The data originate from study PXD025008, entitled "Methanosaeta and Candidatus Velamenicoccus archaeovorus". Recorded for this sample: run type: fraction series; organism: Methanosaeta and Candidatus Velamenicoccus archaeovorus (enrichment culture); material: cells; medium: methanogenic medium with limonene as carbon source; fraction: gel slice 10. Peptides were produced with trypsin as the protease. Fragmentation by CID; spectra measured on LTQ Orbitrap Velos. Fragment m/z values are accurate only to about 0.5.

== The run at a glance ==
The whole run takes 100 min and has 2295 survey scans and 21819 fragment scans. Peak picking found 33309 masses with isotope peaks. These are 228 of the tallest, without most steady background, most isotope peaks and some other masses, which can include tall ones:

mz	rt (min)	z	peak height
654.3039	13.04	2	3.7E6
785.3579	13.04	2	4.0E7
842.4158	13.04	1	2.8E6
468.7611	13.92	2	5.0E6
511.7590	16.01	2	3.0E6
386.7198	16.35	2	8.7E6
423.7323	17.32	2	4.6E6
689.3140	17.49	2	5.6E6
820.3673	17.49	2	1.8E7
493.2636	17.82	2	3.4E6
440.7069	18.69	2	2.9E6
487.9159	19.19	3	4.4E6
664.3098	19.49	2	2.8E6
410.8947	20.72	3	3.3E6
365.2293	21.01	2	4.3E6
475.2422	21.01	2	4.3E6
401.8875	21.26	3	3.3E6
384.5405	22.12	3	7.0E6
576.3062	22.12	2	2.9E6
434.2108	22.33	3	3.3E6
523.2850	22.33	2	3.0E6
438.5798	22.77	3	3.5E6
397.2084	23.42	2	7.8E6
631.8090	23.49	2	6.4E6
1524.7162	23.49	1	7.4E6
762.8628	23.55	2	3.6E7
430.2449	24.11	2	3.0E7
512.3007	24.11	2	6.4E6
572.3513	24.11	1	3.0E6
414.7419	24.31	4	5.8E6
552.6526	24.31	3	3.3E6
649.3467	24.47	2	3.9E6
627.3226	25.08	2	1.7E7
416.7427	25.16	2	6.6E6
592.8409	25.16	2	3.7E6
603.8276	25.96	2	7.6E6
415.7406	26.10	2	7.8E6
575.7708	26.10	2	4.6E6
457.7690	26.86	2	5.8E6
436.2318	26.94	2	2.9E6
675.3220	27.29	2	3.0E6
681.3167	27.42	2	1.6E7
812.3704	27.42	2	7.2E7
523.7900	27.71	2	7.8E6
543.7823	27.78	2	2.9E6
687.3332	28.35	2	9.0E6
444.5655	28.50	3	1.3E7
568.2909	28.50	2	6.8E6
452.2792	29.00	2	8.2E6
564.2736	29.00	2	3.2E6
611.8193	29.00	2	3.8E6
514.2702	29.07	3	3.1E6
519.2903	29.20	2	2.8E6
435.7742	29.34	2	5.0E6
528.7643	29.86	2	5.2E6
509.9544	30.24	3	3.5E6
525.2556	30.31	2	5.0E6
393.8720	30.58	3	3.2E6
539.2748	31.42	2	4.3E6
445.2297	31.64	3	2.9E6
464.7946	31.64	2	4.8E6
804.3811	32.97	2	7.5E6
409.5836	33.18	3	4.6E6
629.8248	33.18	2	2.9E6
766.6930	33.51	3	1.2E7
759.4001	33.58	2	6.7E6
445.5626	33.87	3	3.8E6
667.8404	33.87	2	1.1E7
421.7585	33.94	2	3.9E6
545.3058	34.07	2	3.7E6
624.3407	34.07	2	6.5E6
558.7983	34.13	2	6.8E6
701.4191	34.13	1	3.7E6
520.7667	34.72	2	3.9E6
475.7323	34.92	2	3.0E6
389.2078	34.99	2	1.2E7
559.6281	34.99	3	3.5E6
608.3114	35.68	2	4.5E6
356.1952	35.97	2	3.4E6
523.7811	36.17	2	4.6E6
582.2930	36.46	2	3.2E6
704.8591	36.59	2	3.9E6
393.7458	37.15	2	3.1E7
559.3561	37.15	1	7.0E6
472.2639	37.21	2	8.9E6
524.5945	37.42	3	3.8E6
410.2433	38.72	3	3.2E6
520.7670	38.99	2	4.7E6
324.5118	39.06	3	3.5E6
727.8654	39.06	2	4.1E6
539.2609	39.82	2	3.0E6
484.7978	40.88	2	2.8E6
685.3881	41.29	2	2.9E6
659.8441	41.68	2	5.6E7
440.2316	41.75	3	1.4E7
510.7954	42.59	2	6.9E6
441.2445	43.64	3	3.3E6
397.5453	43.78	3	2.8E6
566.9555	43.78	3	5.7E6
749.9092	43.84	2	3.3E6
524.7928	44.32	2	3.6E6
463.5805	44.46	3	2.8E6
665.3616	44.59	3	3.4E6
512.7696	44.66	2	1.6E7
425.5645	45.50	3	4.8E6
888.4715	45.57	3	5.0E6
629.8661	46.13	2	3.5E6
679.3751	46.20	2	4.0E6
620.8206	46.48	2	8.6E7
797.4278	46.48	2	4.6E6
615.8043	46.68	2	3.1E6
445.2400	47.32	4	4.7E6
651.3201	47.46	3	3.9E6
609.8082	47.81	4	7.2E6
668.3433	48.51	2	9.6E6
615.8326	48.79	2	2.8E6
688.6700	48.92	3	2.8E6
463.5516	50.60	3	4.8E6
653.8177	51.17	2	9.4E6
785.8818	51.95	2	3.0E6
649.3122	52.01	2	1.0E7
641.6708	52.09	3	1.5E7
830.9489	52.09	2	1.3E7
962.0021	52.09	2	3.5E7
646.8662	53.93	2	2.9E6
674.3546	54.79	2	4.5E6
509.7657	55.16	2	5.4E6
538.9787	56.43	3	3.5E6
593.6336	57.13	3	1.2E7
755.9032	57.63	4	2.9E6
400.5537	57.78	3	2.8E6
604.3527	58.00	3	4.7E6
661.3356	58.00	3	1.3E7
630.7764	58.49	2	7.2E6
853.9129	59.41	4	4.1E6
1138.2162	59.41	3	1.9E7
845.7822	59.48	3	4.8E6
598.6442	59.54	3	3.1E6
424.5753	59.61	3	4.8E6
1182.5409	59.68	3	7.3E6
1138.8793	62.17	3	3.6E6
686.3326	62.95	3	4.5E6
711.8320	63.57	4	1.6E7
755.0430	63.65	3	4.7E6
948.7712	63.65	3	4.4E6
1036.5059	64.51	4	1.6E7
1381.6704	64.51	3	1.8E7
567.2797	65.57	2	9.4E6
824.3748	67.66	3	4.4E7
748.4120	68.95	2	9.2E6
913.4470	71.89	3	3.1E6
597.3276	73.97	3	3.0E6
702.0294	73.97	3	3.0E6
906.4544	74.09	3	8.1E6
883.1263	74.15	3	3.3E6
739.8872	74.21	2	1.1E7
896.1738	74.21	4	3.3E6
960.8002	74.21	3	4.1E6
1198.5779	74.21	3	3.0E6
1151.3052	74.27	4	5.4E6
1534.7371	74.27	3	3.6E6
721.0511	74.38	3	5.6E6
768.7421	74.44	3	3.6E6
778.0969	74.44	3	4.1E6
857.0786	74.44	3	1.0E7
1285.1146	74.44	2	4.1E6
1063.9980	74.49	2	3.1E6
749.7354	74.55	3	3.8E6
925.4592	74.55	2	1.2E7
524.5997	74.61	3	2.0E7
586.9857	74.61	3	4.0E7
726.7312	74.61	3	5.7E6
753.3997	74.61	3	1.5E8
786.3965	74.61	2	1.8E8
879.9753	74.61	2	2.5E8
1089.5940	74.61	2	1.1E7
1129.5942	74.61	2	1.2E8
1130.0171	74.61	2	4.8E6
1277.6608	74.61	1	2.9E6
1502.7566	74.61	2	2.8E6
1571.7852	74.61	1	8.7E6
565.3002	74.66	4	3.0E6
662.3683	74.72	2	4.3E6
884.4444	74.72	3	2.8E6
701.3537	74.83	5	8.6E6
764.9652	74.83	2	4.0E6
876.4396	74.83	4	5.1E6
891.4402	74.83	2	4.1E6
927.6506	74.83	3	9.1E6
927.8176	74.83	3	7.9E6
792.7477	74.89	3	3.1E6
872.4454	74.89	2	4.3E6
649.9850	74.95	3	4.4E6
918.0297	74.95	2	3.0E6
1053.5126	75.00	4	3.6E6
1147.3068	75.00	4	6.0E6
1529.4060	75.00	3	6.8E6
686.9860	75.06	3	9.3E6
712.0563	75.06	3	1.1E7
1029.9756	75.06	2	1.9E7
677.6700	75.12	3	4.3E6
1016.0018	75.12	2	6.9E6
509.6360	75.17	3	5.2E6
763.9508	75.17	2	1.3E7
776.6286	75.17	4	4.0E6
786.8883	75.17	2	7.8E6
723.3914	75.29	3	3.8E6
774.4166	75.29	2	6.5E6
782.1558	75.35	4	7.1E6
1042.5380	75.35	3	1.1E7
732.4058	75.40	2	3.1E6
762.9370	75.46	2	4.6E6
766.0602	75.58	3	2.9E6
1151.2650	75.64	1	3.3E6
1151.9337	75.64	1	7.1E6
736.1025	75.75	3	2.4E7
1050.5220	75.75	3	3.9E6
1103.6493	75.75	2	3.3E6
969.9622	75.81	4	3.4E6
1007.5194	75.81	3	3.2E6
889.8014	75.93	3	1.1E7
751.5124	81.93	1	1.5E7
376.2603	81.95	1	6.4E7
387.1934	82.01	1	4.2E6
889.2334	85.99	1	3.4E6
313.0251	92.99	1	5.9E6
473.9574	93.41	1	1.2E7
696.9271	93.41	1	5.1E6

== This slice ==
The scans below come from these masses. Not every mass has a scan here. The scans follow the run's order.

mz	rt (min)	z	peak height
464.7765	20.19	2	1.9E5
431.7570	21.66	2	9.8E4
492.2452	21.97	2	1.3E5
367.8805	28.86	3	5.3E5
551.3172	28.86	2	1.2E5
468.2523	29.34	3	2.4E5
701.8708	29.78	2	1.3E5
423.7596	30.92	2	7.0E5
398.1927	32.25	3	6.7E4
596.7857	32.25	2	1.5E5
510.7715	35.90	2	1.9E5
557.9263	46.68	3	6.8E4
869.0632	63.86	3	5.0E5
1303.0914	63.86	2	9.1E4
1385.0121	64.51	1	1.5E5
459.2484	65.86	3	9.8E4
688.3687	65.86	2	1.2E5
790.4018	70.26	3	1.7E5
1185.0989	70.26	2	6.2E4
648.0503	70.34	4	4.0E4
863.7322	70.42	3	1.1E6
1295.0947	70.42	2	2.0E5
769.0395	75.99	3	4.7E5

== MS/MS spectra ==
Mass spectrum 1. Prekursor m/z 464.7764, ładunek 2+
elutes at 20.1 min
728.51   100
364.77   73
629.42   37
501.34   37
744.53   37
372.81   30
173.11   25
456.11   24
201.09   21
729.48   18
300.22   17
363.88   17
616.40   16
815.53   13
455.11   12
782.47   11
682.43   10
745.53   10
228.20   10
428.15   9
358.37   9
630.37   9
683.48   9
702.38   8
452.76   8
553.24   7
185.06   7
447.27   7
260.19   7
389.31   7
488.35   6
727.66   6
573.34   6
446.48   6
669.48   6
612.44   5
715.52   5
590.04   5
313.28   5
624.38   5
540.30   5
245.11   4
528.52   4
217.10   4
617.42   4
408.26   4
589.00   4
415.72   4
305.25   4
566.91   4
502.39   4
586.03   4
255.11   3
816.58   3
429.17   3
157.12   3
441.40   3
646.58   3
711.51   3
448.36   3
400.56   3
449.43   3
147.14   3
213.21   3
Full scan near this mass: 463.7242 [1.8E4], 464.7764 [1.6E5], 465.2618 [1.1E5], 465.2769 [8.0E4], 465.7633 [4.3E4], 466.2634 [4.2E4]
Candidate: SIVQPVSAK, almost certain
Peak annotations:
ion	m/z
y7	728.51
y7^2+	364.77
y6	629.42
y5	501.34
a2	173.11
p-18^2+	456.11
b2	201.09
y7 iso1	729.48
b3	300.22
b8	782.47
b4	428.15
y6 iso1	630.37
y6-17	612.44
b6	624.38
y3	305.25
y5 iso1	502.39
b4 iso1	429.17
y1	147.14

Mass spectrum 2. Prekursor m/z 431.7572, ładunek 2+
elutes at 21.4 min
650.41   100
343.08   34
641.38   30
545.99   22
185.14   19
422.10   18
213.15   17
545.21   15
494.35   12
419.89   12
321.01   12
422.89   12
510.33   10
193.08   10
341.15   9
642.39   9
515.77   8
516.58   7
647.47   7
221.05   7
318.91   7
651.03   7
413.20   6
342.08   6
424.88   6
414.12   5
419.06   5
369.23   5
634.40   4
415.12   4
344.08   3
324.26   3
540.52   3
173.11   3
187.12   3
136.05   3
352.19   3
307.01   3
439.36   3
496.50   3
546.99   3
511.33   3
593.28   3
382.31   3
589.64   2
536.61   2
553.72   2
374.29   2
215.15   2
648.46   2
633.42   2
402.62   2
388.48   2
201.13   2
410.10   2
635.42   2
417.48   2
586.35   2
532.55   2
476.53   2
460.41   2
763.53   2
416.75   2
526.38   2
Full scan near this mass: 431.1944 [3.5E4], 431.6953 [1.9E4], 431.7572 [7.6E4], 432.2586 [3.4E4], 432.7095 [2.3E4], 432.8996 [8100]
Candidate: VIGVTM(ox)VK, highly likely
Peak annotations:
ion	m/z
y6	650.41
a2	185.14
b2	213.15
y4	494.35
b4	369.23
y5	593.28
y6-17	633.42
y7	763.53

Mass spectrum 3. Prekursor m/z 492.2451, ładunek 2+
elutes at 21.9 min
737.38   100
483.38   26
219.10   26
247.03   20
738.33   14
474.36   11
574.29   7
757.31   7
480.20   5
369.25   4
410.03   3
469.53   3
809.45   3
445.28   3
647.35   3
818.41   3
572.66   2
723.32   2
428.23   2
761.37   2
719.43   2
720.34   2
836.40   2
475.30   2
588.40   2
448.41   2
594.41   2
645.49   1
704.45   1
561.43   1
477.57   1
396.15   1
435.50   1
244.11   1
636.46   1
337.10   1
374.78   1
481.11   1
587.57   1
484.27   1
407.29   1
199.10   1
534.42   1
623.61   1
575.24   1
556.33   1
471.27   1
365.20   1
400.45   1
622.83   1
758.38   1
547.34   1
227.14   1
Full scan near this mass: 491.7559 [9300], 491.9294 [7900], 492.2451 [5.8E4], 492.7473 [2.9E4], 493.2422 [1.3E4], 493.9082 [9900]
Candidate: FVYENSPK, almost certain
Peak annotations:
ion	m/z
y6	737.38
p-18^2+	483.38
a2	219.10
b2	247.03
y6 iso1	738.33
y5	574.29
y6^2+	369.25
a7	809.45
y4	445.28
y7-18	818.41
b6-17	723.32
y5 iso1	575.24

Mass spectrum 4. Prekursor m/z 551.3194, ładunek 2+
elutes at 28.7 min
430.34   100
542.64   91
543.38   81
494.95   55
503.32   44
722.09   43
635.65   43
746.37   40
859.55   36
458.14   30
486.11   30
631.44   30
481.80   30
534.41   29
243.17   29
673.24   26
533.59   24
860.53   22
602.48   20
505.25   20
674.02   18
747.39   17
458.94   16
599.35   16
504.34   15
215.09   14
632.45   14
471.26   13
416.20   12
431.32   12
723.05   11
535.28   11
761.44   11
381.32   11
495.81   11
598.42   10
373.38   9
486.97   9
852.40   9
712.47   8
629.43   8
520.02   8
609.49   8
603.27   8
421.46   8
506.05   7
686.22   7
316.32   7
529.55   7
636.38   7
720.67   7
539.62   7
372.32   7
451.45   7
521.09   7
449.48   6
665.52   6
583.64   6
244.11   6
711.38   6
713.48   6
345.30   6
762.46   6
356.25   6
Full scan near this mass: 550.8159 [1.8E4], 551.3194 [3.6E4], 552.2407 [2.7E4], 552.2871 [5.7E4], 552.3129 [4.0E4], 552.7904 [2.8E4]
Candidate: IEIDKSAIGR, highly likely
Peak annotations:
ion	m/z
y8^2+	430.34
p-18^2+	542.64
y9^2+	494.95
y5	503.32
y7	746.37
y8	859.55
y6	631.44
b2	243.17
y8 iso1	860.53
y7 iso1	747.39
b5	599.35
y5 iso1	504.34
a2 or y2-17	215.09
y6 iso1	632.45
b4	471.26
y4	416.20
y6^2+	316.32
y3	345.30
b3	356.25

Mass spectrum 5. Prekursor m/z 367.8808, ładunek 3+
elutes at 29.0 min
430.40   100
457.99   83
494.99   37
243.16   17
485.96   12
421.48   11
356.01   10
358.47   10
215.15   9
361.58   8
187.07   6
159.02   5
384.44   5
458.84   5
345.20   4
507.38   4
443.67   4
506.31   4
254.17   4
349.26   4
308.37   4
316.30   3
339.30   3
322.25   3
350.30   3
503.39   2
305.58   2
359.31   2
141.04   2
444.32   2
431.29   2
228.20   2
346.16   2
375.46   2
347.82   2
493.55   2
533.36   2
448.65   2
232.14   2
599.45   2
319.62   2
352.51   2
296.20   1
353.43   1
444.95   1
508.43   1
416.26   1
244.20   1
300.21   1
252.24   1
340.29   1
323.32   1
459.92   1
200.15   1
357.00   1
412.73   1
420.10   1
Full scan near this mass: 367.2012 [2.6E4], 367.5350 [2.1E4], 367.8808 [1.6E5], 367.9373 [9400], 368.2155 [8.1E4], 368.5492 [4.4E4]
The same neutral mass as scan 4, in a different charge state and at about the same time. Recurring here: scan 4's b2, b3, y3, y5, y6^2+, y8^2+ and y9^2+.
Candidate: IEIDKSAIGR, almost certain
Peak annotations:
ion	m/z
y8^2+	430.40
y9^2+	494.99
b2	243.16
y9-18^2+	485.96
y8-18^2+	421.48
b3	356.01
a2 or y2-17	215.15
y3	345.20
y6^2+	316.30
y5	503.39
b3 iso1	357.00

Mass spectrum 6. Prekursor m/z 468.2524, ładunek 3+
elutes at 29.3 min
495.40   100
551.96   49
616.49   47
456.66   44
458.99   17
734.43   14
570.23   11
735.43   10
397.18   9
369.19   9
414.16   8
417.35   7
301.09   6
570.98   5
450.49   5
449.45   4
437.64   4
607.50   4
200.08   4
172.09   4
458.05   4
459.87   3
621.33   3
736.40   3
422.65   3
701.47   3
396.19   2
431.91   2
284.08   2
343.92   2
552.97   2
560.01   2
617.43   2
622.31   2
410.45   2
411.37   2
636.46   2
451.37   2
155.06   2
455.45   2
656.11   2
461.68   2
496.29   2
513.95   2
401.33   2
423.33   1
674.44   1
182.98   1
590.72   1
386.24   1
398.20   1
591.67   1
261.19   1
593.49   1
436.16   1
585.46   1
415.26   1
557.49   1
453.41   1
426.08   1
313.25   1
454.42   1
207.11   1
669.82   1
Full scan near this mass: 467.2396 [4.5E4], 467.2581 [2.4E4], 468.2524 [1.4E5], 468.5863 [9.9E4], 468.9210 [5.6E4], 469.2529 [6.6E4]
Candidate: GNEIGVFTGKQPR, almost certain
Peak annotations:
ion	m/z
y9^2+	495.40
y10^2+	551.96
y11^2+	616.49
b6	570.23
b4-17	397.18
b4	414.16
y7^2+	417.35
b3	301.09
b2	172.09
b4-18	396.19
b3-17	284.08
y6^2+	343.92
b4-17 iso1	398.20
b4 iso1	415.26

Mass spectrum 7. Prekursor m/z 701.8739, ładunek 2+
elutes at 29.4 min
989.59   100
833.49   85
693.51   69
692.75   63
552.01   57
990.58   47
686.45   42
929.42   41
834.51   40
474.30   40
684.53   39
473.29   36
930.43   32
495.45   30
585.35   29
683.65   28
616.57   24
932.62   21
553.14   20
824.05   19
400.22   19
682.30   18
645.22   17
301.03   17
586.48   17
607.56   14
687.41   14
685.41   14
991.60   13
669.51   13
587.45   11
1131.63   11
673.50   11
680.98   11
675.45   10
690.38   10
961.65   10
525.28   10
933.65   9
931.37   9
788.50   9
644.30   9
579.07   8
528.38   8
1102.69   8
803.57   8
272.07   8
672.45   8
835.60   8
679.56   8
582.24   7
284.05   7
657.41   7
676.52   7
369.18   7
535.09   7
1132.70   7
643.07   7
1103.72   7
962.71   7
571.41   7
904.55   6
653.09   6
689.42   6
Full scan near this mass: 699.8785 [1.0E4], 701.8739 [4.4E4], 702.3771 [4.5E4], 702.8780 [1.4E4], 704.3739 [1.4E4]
Same neutral mass as scan 6, in a different charge state and at about the same time. The peaks in common include that scan's b3, y9^2+, y10^2+ and y11^2+.
Candidate: GNEIGVFTGKQPR, almost certain
Peak annotations:
ion	m/z
y9	989.59
y7	833.49
p-18^2+	692.75
y10^2+	552.01
y9 iso1	990.58
y6	686.45
y7 iso1	834.51
y9^2+	495.45
y5	585.35
y11^2+	616.57
y8	932.62
y3	400.22
b3	301.03
y6 iso1	687.41
b11	1131.63
y12^2+	673.50
y8 iso1	933.65
y4	528.38
y10	1102.69
y2	272.07
b3-17	284.05
b11 iso1	1132.70
y10 iso1	1103.72
a7	689.42

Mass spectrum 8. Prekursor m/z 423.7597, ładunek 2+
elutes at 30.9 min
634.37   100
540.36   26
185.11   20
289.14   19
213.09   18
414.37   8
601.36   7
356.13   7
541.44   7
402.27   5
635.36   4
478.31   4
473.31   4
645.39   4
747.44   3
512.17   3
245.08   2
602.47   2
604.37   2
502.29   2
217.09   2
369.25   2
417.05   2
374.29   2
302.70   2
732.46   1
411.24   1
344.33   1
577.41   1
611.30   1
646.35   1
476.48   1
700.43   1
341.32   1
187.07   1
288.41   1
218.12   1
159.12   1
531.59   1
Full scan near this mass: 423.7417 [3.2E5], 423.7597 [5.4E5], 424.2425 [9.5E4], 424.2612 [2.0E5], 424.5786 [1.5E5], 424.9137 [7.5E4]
Relative to scan 2, this peptide measures about 16.00 Da lighter. Shared peaks include scan 2's b2. Moved by the same mass: scan 2's y4 to 478.31, y6 to 634.37, y7 to 747.44.
Candidate: VIGVTMVK, almost certain
Peak annotations:
ion	m/z
y6	634.37
a2	185.11
y5^2+	289.14
b2	213.09
b6	601.36
y6 iso1	635.36
y4	478.31
y7	747.44
b6 iso1	602.47

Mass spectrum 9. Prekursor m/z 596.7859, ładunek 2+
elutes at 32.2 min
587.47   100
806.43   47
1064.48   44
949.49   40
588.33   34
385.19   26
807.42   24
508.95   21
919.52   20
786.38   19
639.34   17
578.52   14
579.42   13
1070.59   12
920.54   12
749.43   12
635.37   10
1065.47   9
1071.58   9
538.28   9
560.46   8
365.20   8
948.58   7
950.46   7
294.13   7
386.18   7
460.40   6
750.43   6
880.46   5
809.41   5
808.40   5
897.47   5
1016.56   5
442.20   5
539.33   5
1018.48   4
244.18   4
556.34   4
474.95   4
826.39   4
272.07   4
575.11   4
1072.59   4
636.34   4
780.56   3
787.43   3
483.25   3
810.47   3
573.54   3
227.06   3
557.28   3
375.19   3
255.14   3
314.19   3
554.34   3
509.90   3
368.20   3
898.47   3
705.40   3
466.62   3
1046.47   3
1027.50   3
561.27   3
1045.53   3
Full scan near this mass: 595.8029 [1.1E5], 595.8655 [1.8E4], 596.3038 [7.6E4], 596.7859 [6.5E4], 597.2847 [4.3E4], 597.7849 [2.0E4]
Candidate: KDYFTYAER, almost certain
Peak annotations:
ion	m/z
p-18^2+	587.47
y8	1064.48
y7	949.49
y6	786.38
y5	639.34
y8 iso1	1065.47
y4	538.28
y7 iso1	950.46
b8	1018.48
b2	244.18
y6 iso1	787.43
b2-17	227.06
y3	375.19
b4	554.34
y8-18	1046.47

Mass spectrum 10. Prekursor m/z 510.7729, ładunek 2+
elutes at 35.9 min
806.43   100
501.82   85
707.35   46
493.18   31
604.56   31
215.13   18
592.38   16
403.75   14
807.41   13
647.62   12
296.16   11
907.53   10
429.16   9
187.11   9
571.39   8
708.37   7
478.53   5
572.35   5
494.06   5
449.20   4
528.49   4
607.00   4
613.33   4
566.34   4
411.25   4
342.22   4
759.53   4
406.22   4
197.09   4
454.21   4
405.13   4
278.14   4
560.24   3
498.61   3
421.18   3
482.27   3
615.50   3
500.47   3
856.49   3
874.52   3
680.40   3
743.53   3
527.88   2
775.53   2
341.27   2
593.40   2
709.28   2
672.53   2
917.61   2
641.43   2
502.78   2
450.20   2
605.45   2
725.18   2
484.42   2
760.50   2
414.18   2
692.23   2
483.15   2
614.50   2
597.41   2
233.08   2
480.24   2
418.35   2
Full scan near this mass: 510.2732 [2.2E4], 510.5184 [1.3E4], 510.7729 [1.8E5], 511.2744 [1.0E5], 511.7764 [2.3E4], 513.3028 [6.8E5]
Candidate: LTVDVSQMK, almost certain
Peak annotations:
ion	m/z
y7	806.43
p-18^2+	501.82
y6	707.35
y4	493.18
b2	215.13
y5	592.38
y7^2+	403.75
y7 iso1	807.41
b3-18	296.16
y8	907.53
b4	429.16
a2	187.11
y6 iso1	708.37
y4 iso1	494.06
b5	528.49
b4-18	411.25
y3	406.22
b2-18	197.09
y2	278.14
b6	615.50
b8-18	856.49
b8	874.52
b7	743.53
y5 iso1	593.40
b6-18	597.41

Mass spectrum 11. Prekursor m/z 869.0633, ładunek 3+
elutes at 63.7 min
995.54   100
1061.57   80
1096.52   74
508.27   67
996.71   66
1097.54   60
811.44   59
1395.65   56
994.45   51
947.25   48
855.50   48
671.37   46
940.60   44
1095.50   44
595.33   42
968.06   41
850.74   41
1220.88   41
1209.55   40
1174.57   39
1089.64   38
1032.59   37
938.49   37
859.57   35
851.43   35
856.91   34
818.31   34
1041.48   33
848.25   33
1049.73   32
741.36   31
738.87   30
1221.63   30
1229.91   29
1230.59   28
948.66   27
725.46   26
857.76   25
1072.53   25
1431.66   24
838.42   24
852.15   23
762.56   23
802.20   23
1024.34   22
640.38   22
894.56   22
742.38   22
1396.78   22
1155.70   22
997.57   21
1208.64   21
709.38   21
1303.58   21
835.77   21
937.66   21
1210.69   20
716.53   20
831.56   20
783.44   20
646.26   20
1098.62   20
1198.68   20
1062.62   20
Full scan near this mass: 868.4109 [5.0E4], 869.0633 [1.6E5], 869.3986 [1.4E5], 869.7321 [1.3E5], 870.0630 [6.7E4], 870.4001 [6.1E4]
Candidate: ENLANALEGENFEINEM(ox)YPTYK, almost certain
Peak annotations:
ion	m/z
y8	1061.57
y4	508.27
b8	855.50
y5	671.37
y15^2+	940.60
b6-18	595.33
b17^2+	968.06
y9	1174.57
y18^2+	1089.64
y17^2+	1032.59
y6	818.31
b10	1041.48
b18^2+	1049.73
b13	1431.66
b8-17 or y13-18^2+	838.42
b16^2+	894.56
b7-17	709.38
y10	1303.58
b13^2+	716.53
y8 iso1	1062.62

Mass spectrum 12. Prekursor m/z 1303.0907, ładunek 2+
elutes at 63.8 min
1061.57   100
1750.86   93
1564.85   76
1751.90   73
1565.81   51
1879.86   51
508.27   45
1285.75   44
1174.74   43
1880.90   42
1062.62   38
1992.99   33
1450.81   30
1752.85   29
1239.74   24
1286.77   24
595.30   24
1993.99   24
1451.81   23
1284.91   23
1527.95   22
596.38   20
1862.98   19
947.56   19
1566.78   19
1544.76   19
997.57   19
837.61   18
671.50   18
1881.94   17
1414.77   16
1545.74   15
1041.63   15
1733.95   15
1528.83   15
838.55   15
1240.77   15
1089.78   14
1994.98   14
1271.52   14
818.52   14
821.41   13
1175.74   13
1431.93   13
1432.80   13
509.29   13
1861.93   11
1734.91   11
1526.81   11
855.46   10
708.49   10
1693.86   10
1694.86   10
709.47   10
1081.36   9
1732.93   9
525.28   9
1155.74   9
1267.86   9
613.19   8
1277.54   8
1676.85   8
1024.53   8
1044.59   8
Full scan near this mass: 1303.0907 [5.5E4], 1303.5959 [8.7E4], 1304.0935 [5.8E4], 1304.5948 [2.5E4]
Same neutral mass as scan 11, in a different charge state and at about the same time. Recurring here: that scan's b8, b10, y4, y5, y6, y8, y9 and y18^2+.
Candidate: ENLANALEGENFEINEM(ox)YPTYK, almost certain
Peak annotations:
ion	m/z
y8	1061.57
y14	1750.86
y12	1564.85
y14 iso1	1751.90
y12 iso1	1565.81
y15	1879.86
y4	508.27
b12-17 or y10-18	1285.75
y9	1174.74
y15 iso1	1880.90
y8 iso1	1062.62
y16	1992.99
y11	1450.81
b6-18	595.30
y16 iso1	1993.99
y11 iso1	1451.81
y15-17	1862.98
y7	947.56
b14	1544.76
b8-18	837.61
y5	671.50
b13-17	1414.77
b14 iso1	1545.74
b10	1041.63
y18^2+	1089.78
y6	818.52
y9 iso1	1175.74
y4 iso1	509.29
y15-18	1861.93
b14-18	1526.81
b8	855.46
b7-18	708.49
y13	1693.86
y13 iso1	1694.86
y14-18	1732.93
b5-17	525.28
b11	1155.74
y13-17	1676.85
b10-17	1024.53
y8-17	1044.59

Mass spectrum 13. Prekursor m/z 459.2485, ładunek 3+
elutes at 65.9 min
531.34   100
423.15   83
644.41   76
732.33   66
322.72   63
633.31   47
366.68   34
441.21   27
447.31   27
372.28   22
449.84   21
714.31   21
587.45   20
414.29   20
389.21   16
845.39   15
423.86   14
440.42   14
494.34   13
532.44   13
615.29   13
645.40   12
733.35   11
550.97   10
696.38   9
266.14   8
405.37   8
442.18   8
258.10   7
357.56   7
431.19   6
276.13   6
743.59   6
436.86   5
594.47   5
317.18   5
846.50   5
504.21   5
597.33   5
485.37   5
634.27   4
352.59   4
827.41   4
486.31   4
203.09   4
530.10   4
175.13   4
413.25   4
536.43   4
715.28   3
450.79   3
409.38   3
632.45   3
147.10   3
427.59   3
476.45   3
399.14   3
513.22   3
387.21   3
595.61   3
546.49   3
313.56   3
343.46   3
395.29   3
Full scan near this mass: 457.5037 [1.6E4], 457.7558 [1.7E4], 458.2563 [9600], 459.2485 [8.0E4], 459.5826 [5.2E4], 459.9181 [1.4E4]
Candidate: TTTAEEVIAALEK, almost certain
Peak annotations:
ion	m/z
y5	531.34
b8^2+	423.15
y6	644.41
b7	732.33
y6^2+	322.72
b6	633.31
b7^2+	366.68
y7^2+	372.28
b9-18^2+	449.84
b7-18	714.31
y11^2+	587.45
b8-18^2+	414.29
y3	389.21
b8	845.39
b10^2+	494.34
y5 iso1	532.44
b12^2+ or b6-18	615.29
y6 iso1	645.40
b7 iso1	733.35
b11^2+	550.97
y5^2+	266.14
y2-18	258.10
y7	743.59
y8^2+	436.86
b6^2+	317.18
b8 iso1	846.50
b5	504.21
b6 iso1	634.27
b8-18	827.41
b2	203.09
a2	175.13
b7-18 iso1	715.28
y1	147.10

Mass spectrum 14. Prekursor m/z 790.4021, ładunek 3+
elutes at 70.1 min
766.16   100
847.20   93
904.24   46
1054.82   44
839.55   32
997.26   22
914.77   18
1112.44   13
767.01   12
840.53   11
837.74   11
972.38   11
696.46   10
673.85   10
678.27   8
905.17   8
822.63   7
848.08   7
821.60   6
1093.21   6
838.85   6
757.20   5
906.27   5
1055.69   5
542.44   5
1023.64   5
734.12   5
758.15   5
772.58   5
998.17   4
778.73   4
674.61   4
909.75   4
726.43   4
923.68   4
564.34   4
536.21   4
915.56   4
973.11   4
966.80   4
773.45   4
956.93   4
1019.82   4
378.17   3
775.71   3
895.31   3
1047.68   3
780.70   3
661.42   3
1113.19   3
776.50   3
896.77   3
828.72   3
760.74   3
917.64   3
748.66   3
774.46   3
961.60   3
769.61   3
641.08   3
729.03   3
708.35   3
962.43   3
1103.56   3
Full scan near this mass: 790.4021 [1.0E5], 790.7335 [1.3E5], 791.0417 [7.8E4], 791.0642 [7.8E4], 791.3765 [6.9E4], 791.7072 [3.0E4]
Candidate: AIEIDPSLPSPYYNLGSIYEK, highly likely
Peak annotations:
ion	m/z
y13^2+	766.16
b8	839.55
y16^2+	914.77
b20^2+	1112.44
b8 iso1	840.53
b15^2+	837.74
y17^2+	972.38
y6	696.46
y11^2+	673.85
y19^2+	1093.21
b5	542.44
b10	1023.64
b7	726.43
y8	923.68

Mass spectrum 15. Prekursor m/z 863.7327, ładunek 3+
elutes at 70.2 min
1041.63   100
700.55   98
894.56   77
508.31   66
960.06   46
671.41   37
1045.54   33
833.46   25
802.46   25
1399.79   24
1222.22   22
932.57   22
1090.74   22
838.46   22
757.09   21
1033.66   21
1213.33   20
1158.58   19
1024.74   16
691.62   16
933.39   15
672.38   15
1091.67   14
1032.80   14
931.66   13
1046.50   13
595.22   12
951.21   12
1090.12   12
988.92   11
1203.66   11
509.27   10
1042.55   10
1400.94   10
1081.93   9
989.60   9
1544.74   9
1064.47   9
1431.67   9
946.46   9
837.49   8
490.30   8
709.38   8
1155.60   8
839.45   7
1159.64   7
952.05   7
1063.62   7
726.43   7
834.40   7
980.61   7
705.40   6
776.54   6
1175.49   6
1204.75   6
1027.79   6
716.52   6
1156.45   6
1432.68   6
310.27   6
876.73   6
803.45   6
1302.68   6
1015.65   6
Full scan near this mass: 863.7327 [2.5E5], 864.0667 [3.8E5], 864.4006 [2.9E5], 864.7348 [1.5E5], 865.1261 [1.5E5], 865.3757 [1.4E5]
Relative to scan 12, this peptide measures about 15.99 Da lighter. Shared peaks include scan 12's b11, b14, y4 and y5. Moved by the same mass, divided by the ion's charge: scan 12's y6 to 802.46, y8 to 1045.54, y9 to 1158.58, y18^2+ to 1081.93.
Candidate: ENLANALEGENFEINEMYPTYK, almost certain
Peak annotations:
ion	m/z
b18^2+ or b10	1041.63
b16^2+	894.56
y4	508.31
b17^2+	960.06
y5	671.41
y8	1045.54
y6	802.46
b21^2+	1222.22
y15^2+	932.57
b8-17	838.46
b21-18^2+	1213.33
y9	1158.58
y17^2+	1024.74
y5 iso1	672.38
b18-18^2+	1032.80
y8 iso1	1046.50
b17-18^2+	951.21
b19^2+	1090.12
y16^2+	988.92
y4 iso1	509.27
y18^2+	1081.93
b14	1544.74
b13	1431.67
b8-18	837.49
y4-18	490.30
b11	1155.60
y9 iso1	1159.64
b7	726.43
b13^2+	716.52
b11 iso1	1156.45
b13 iso1	1432.68
y2	310.27
y6 iso1	803.45
b12	1302.68
y17-18^2+	1015.65

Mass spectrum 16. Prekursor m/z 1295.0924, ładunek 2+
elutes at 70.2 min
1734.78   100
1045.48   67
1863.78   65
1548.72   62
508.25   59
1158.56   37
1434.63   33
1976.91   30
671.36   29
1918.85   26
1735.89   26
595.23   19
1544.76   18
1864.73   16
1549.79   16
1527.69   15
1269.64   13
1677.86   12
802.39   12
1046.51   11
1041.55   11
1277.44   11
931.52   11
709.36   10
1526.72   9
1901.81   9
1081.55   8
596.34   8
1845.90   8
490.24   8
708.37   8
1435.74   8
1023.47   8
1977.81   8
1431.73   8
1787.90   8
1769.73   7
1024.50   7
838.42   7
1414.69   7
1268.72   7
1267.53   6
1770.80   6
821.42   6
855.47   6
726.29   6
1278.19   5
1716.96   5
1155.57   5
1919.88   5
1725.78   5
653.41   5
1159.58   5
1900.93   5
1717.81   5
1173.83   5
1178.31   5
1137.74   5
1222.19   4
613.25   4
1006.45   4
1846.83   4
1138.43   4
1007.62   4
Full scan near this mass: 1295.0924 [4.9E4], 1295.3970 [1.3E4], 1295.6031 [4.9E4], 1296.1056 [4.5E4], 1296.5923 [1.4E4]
The same neutral mass as scan 15, in a different charge state and at about the same time. Recurring here: that scan's b13, b14, y4, y5, y6, y8, y9 and y18^2+.
Candidate: ENLANALEGENFEINEMYPTYK, almost certain
Peak annotations:
ion	m/z
y14	1734.78
y8	1045.48
y15	1863.78
y12	1548.72
y4	508.25
y9	1158.56
y11	1434.63
y16	1976.91
y5	671.36
b17	1918.85
y14 iso1	1735.89
b6-18	595.23
b14	1544.76
y15 iso1	1864.73
y12 iso1	1549.79
b14-17	1527.69
y10-18	1269.64
y13	1677.86
y6	802.39
y8 iso1	1046.51
b10	1041.55
y7	931.52
b7-17	709.36
b14-18	1526.72
b17-17	1901.81
y18^2+	1081.55
y15-18	1845.90
y4-18	490.24
b7-18	708.37
y11 iso1	1435.74
b10-18	1023.47
y16 iso1	1977.81
b13	1431.73
b16	1787.90
b16-18	1769.73
b8-17	838.42
b13-17	1414.69
b8	855.47
b7	726.29
b11	1155.57
b17 iso1	1919.88
y5-18	653.41
y9 iso1	1159.58
b17-18	1900.93
b6	613.25
b11-17	1138.43

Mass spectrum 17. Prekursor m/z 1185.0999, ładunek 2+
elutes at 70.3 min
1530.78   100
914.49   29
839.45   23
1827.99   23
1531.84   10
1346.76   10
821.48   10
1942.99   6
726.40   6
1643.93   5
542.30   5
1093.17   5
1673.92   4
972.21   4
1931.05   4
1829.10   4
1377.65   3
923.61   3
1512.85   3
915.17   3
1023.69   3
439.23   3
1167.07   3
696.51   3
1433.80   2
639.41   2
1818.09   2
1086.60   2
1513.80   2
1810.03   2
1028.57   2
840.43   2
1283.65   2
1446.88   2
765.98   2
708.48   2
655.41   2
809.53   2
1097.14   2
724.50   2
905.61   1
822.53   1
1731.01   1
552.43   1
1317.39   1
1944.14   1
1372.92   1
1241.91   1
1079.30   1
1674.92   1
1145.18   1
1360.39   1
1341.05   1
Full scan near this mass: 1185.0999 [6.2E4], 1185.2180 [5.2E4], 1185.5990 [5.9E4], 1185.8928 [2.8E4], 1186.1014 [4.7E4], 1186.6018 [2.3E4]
Same neutral mass as scan 14, in a different charge state and at about the same time. Shared peaks include scan 14's b7, b8, b10, y6, y8, y16^2+, y17^2+ and y19^2+.
Candidate: AIEIDPSLPSPYYNLGSIYEK, almost certain
Peak annotations:
ion	m/z
y13	1530.78
y16^2+	914.49
b8	839.45
y16	1827.99
y13 iso1	1531.84
y11	1346.76
b8-18	821.48
y17	1942.99
b7	726.40
y14	1643.93
b5	542.30
y19^2+	1093.17
b15	1673.92
y17^2+	972.21
b18	1931.05
y16 iso1	1829.10
y8	923.61
y13-18	1512.85
b10	1023.69
y3	439.23
y6	696.51
y12	1433.80
b17	1818.09
y9	1086.60
y16-18	1810.03
y18^2+	1028.57
b8 iso1	840.43
b13	1446.88
y7	809.53
b8-18 iso1	822.53
y4	552.43
y17 iso1	1944.14
b15 iso1	1674.92

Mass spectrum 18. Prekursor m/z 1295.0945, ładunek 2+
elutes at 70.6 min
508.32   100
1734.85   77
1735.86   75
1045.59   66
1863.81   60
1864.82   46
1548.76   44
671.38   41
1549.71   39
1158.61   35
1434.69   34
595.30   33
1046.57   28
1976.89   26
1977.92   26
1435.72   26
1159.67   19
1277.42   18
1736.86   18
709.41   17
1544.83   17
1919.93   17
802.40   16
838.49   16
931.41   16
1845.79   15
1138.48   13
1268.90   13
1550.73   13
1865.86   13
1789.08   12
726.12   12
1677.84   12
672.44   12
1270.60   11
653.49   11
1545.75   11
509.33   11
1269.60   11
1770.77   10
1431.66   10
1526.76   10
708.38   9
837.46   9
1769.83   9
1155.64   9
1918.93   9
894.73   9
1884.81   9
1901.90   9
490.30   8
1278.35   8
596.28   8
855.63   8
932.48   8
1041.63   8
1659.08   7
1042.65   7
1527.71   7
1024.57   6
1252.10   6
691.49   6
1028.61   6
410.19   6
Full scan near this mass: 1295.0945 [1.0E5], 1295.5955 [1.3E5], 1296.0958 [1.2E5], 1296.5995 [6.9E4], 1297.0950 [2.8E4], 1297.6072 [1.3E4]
The same neutral mass as scan 15, at another charge and at about the same time. Shared peaks include that scan's b11, b13, b14, y4, y5, y6, y8 and y9.
Candidate: ENLANALEGENFEINEMYPTYK, almost certain
Peak annotations:
ion	m/z
y4	508.32
y14	1734.85
y14 iso1	1735.86
y8	1045.59
y15	1863.81
y15 iso1	1864.82
y12	1548.76
y5	671.38
y12 iso1	1549.71
y9	1158.61
y11	1434.69
b6-18	595.30
y8 iso1	1046.57
y16	1976.89
y16 iso1	1977.92
y11 iso1	1435.72
y9 iso1	1159.67
b7-17	709.41
b14	1544.83
y6	802.40
b8-17	838.49
y7	931.41
y15-18	1845.79
b11-17	1138.48
y13	1677.84
y5 iso1	672.44
y10-17	1270.60
b14 iso1	1545.75
y4 iso1	509.33
y10-18	1269.60
b16-18 iso1	1770.77
b13	1431.66
b14-18	1526.76
b7-18	708.38
b8-18	837.46
b16-18	1769.83
b11	1155.64
b17	1918.93
b17-17	1901.90
y4-18	490.30
b8	855.63
b10	1041.63
y8-17	1028.61
b4-18	410.19

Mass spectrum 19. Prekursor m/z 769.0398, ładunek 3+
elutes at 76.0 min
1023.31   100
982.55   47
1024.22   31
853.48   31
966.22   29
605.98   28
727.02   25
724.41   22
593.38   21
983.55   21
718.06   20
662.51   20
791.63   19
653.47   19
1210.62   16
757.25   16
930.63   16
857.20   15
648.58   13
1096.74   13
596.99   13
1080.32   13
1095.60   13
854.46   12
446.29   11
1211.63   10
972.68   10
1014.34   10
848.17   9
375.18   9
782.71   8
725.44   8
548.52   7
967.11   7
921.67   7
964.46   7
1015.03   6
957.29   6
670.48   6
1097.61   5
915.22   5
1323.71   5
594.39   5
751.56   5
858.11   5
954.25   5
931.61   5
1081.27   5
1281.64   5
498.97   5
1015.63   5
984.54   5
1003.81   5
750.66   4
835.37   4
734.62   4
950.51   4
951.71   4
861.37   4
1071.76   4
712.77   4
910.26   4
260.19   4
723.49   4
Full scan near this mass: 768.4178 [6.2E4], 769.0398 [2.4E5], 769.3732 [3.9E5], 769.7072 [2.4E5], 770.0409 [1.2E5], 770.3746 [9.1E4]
Candidate: LFTDDRLYADIEEMFADLK, almost certain
Peak annotations:
ion	m/z
y17^2+ or b17^2+	1023.31
y8	982.55
y7	853.48
b16^2+	966.22
y10^2+ or b10^2+	605.98
b12^2+	727.02
y6	724.41
y5	593.38
y8 iso1	983.55
b12-18^2+	718.06
b11^2+	662.51
b13^2+	791.63
b11-18^2+	653.47
y10 or b10	1210.62
b15^2+	930.63
b14^2+	857.20
y18^2+	1096.74
b10-18^2+ or y10-18^2+	596.99
b18^2+	1080.32
y9 or b9	1095.60
y7 iso1	854.46
y4	446.29
y16^2+	972.68
b14-18^2+	848.17
y3	375.18
y6 iso1	725.44
y8-18	964.46
y15^2+	915.22
b11	1323.71
y5 iso1	594.39
y11	1281.64
y7-18	835.37
b7	861.37
y2	260.19

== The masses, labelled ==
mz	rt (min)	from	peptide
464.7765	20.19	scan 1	SIVQPVSAK
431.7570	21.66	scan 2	VIGVTM(ox)VK
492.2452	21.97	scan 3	FVYENSPK
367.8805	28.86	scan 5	IEIDKSAIGR
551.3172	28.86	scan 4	IEIDKSAIGR
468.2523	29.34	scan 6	GNEIGVFTGKQPR
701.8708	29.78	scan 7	GNEIGVFTGKQPR
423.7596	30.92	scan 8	VIGVTMVK
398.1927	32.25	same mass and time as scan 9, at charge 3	KDYFTYAER
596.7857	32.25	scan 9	KDYFTYAER
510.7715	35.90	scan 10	LTVDVSQMK
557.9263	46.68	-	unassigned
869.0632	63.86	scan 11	ENLANALEGENFEINEM(ox)YPTYK
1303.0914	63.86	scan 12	ENLANALEGENFEINEM(ox)YPTYK
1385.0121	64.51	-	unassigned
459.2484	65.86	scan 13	TTTAEEVIAALEK
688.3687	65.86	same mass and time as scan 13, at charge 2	TTTAEEVIAALEK
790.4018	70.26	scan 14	AIEIDPSLPSPYYNLGSIYEK
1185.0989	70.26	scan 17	AIEIDPSLPSPYYNLGSIYEK
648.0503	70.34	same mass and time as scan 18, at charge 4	ENLANALEGENFEINEMYPTYK
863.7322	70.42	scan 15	ENLANALEGENFEINEMYPTYK
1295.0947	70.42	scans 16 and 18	ENLANALEGENFEINEMYPTYK
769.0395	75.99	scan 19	LFTDDRLYADIEEMFADLK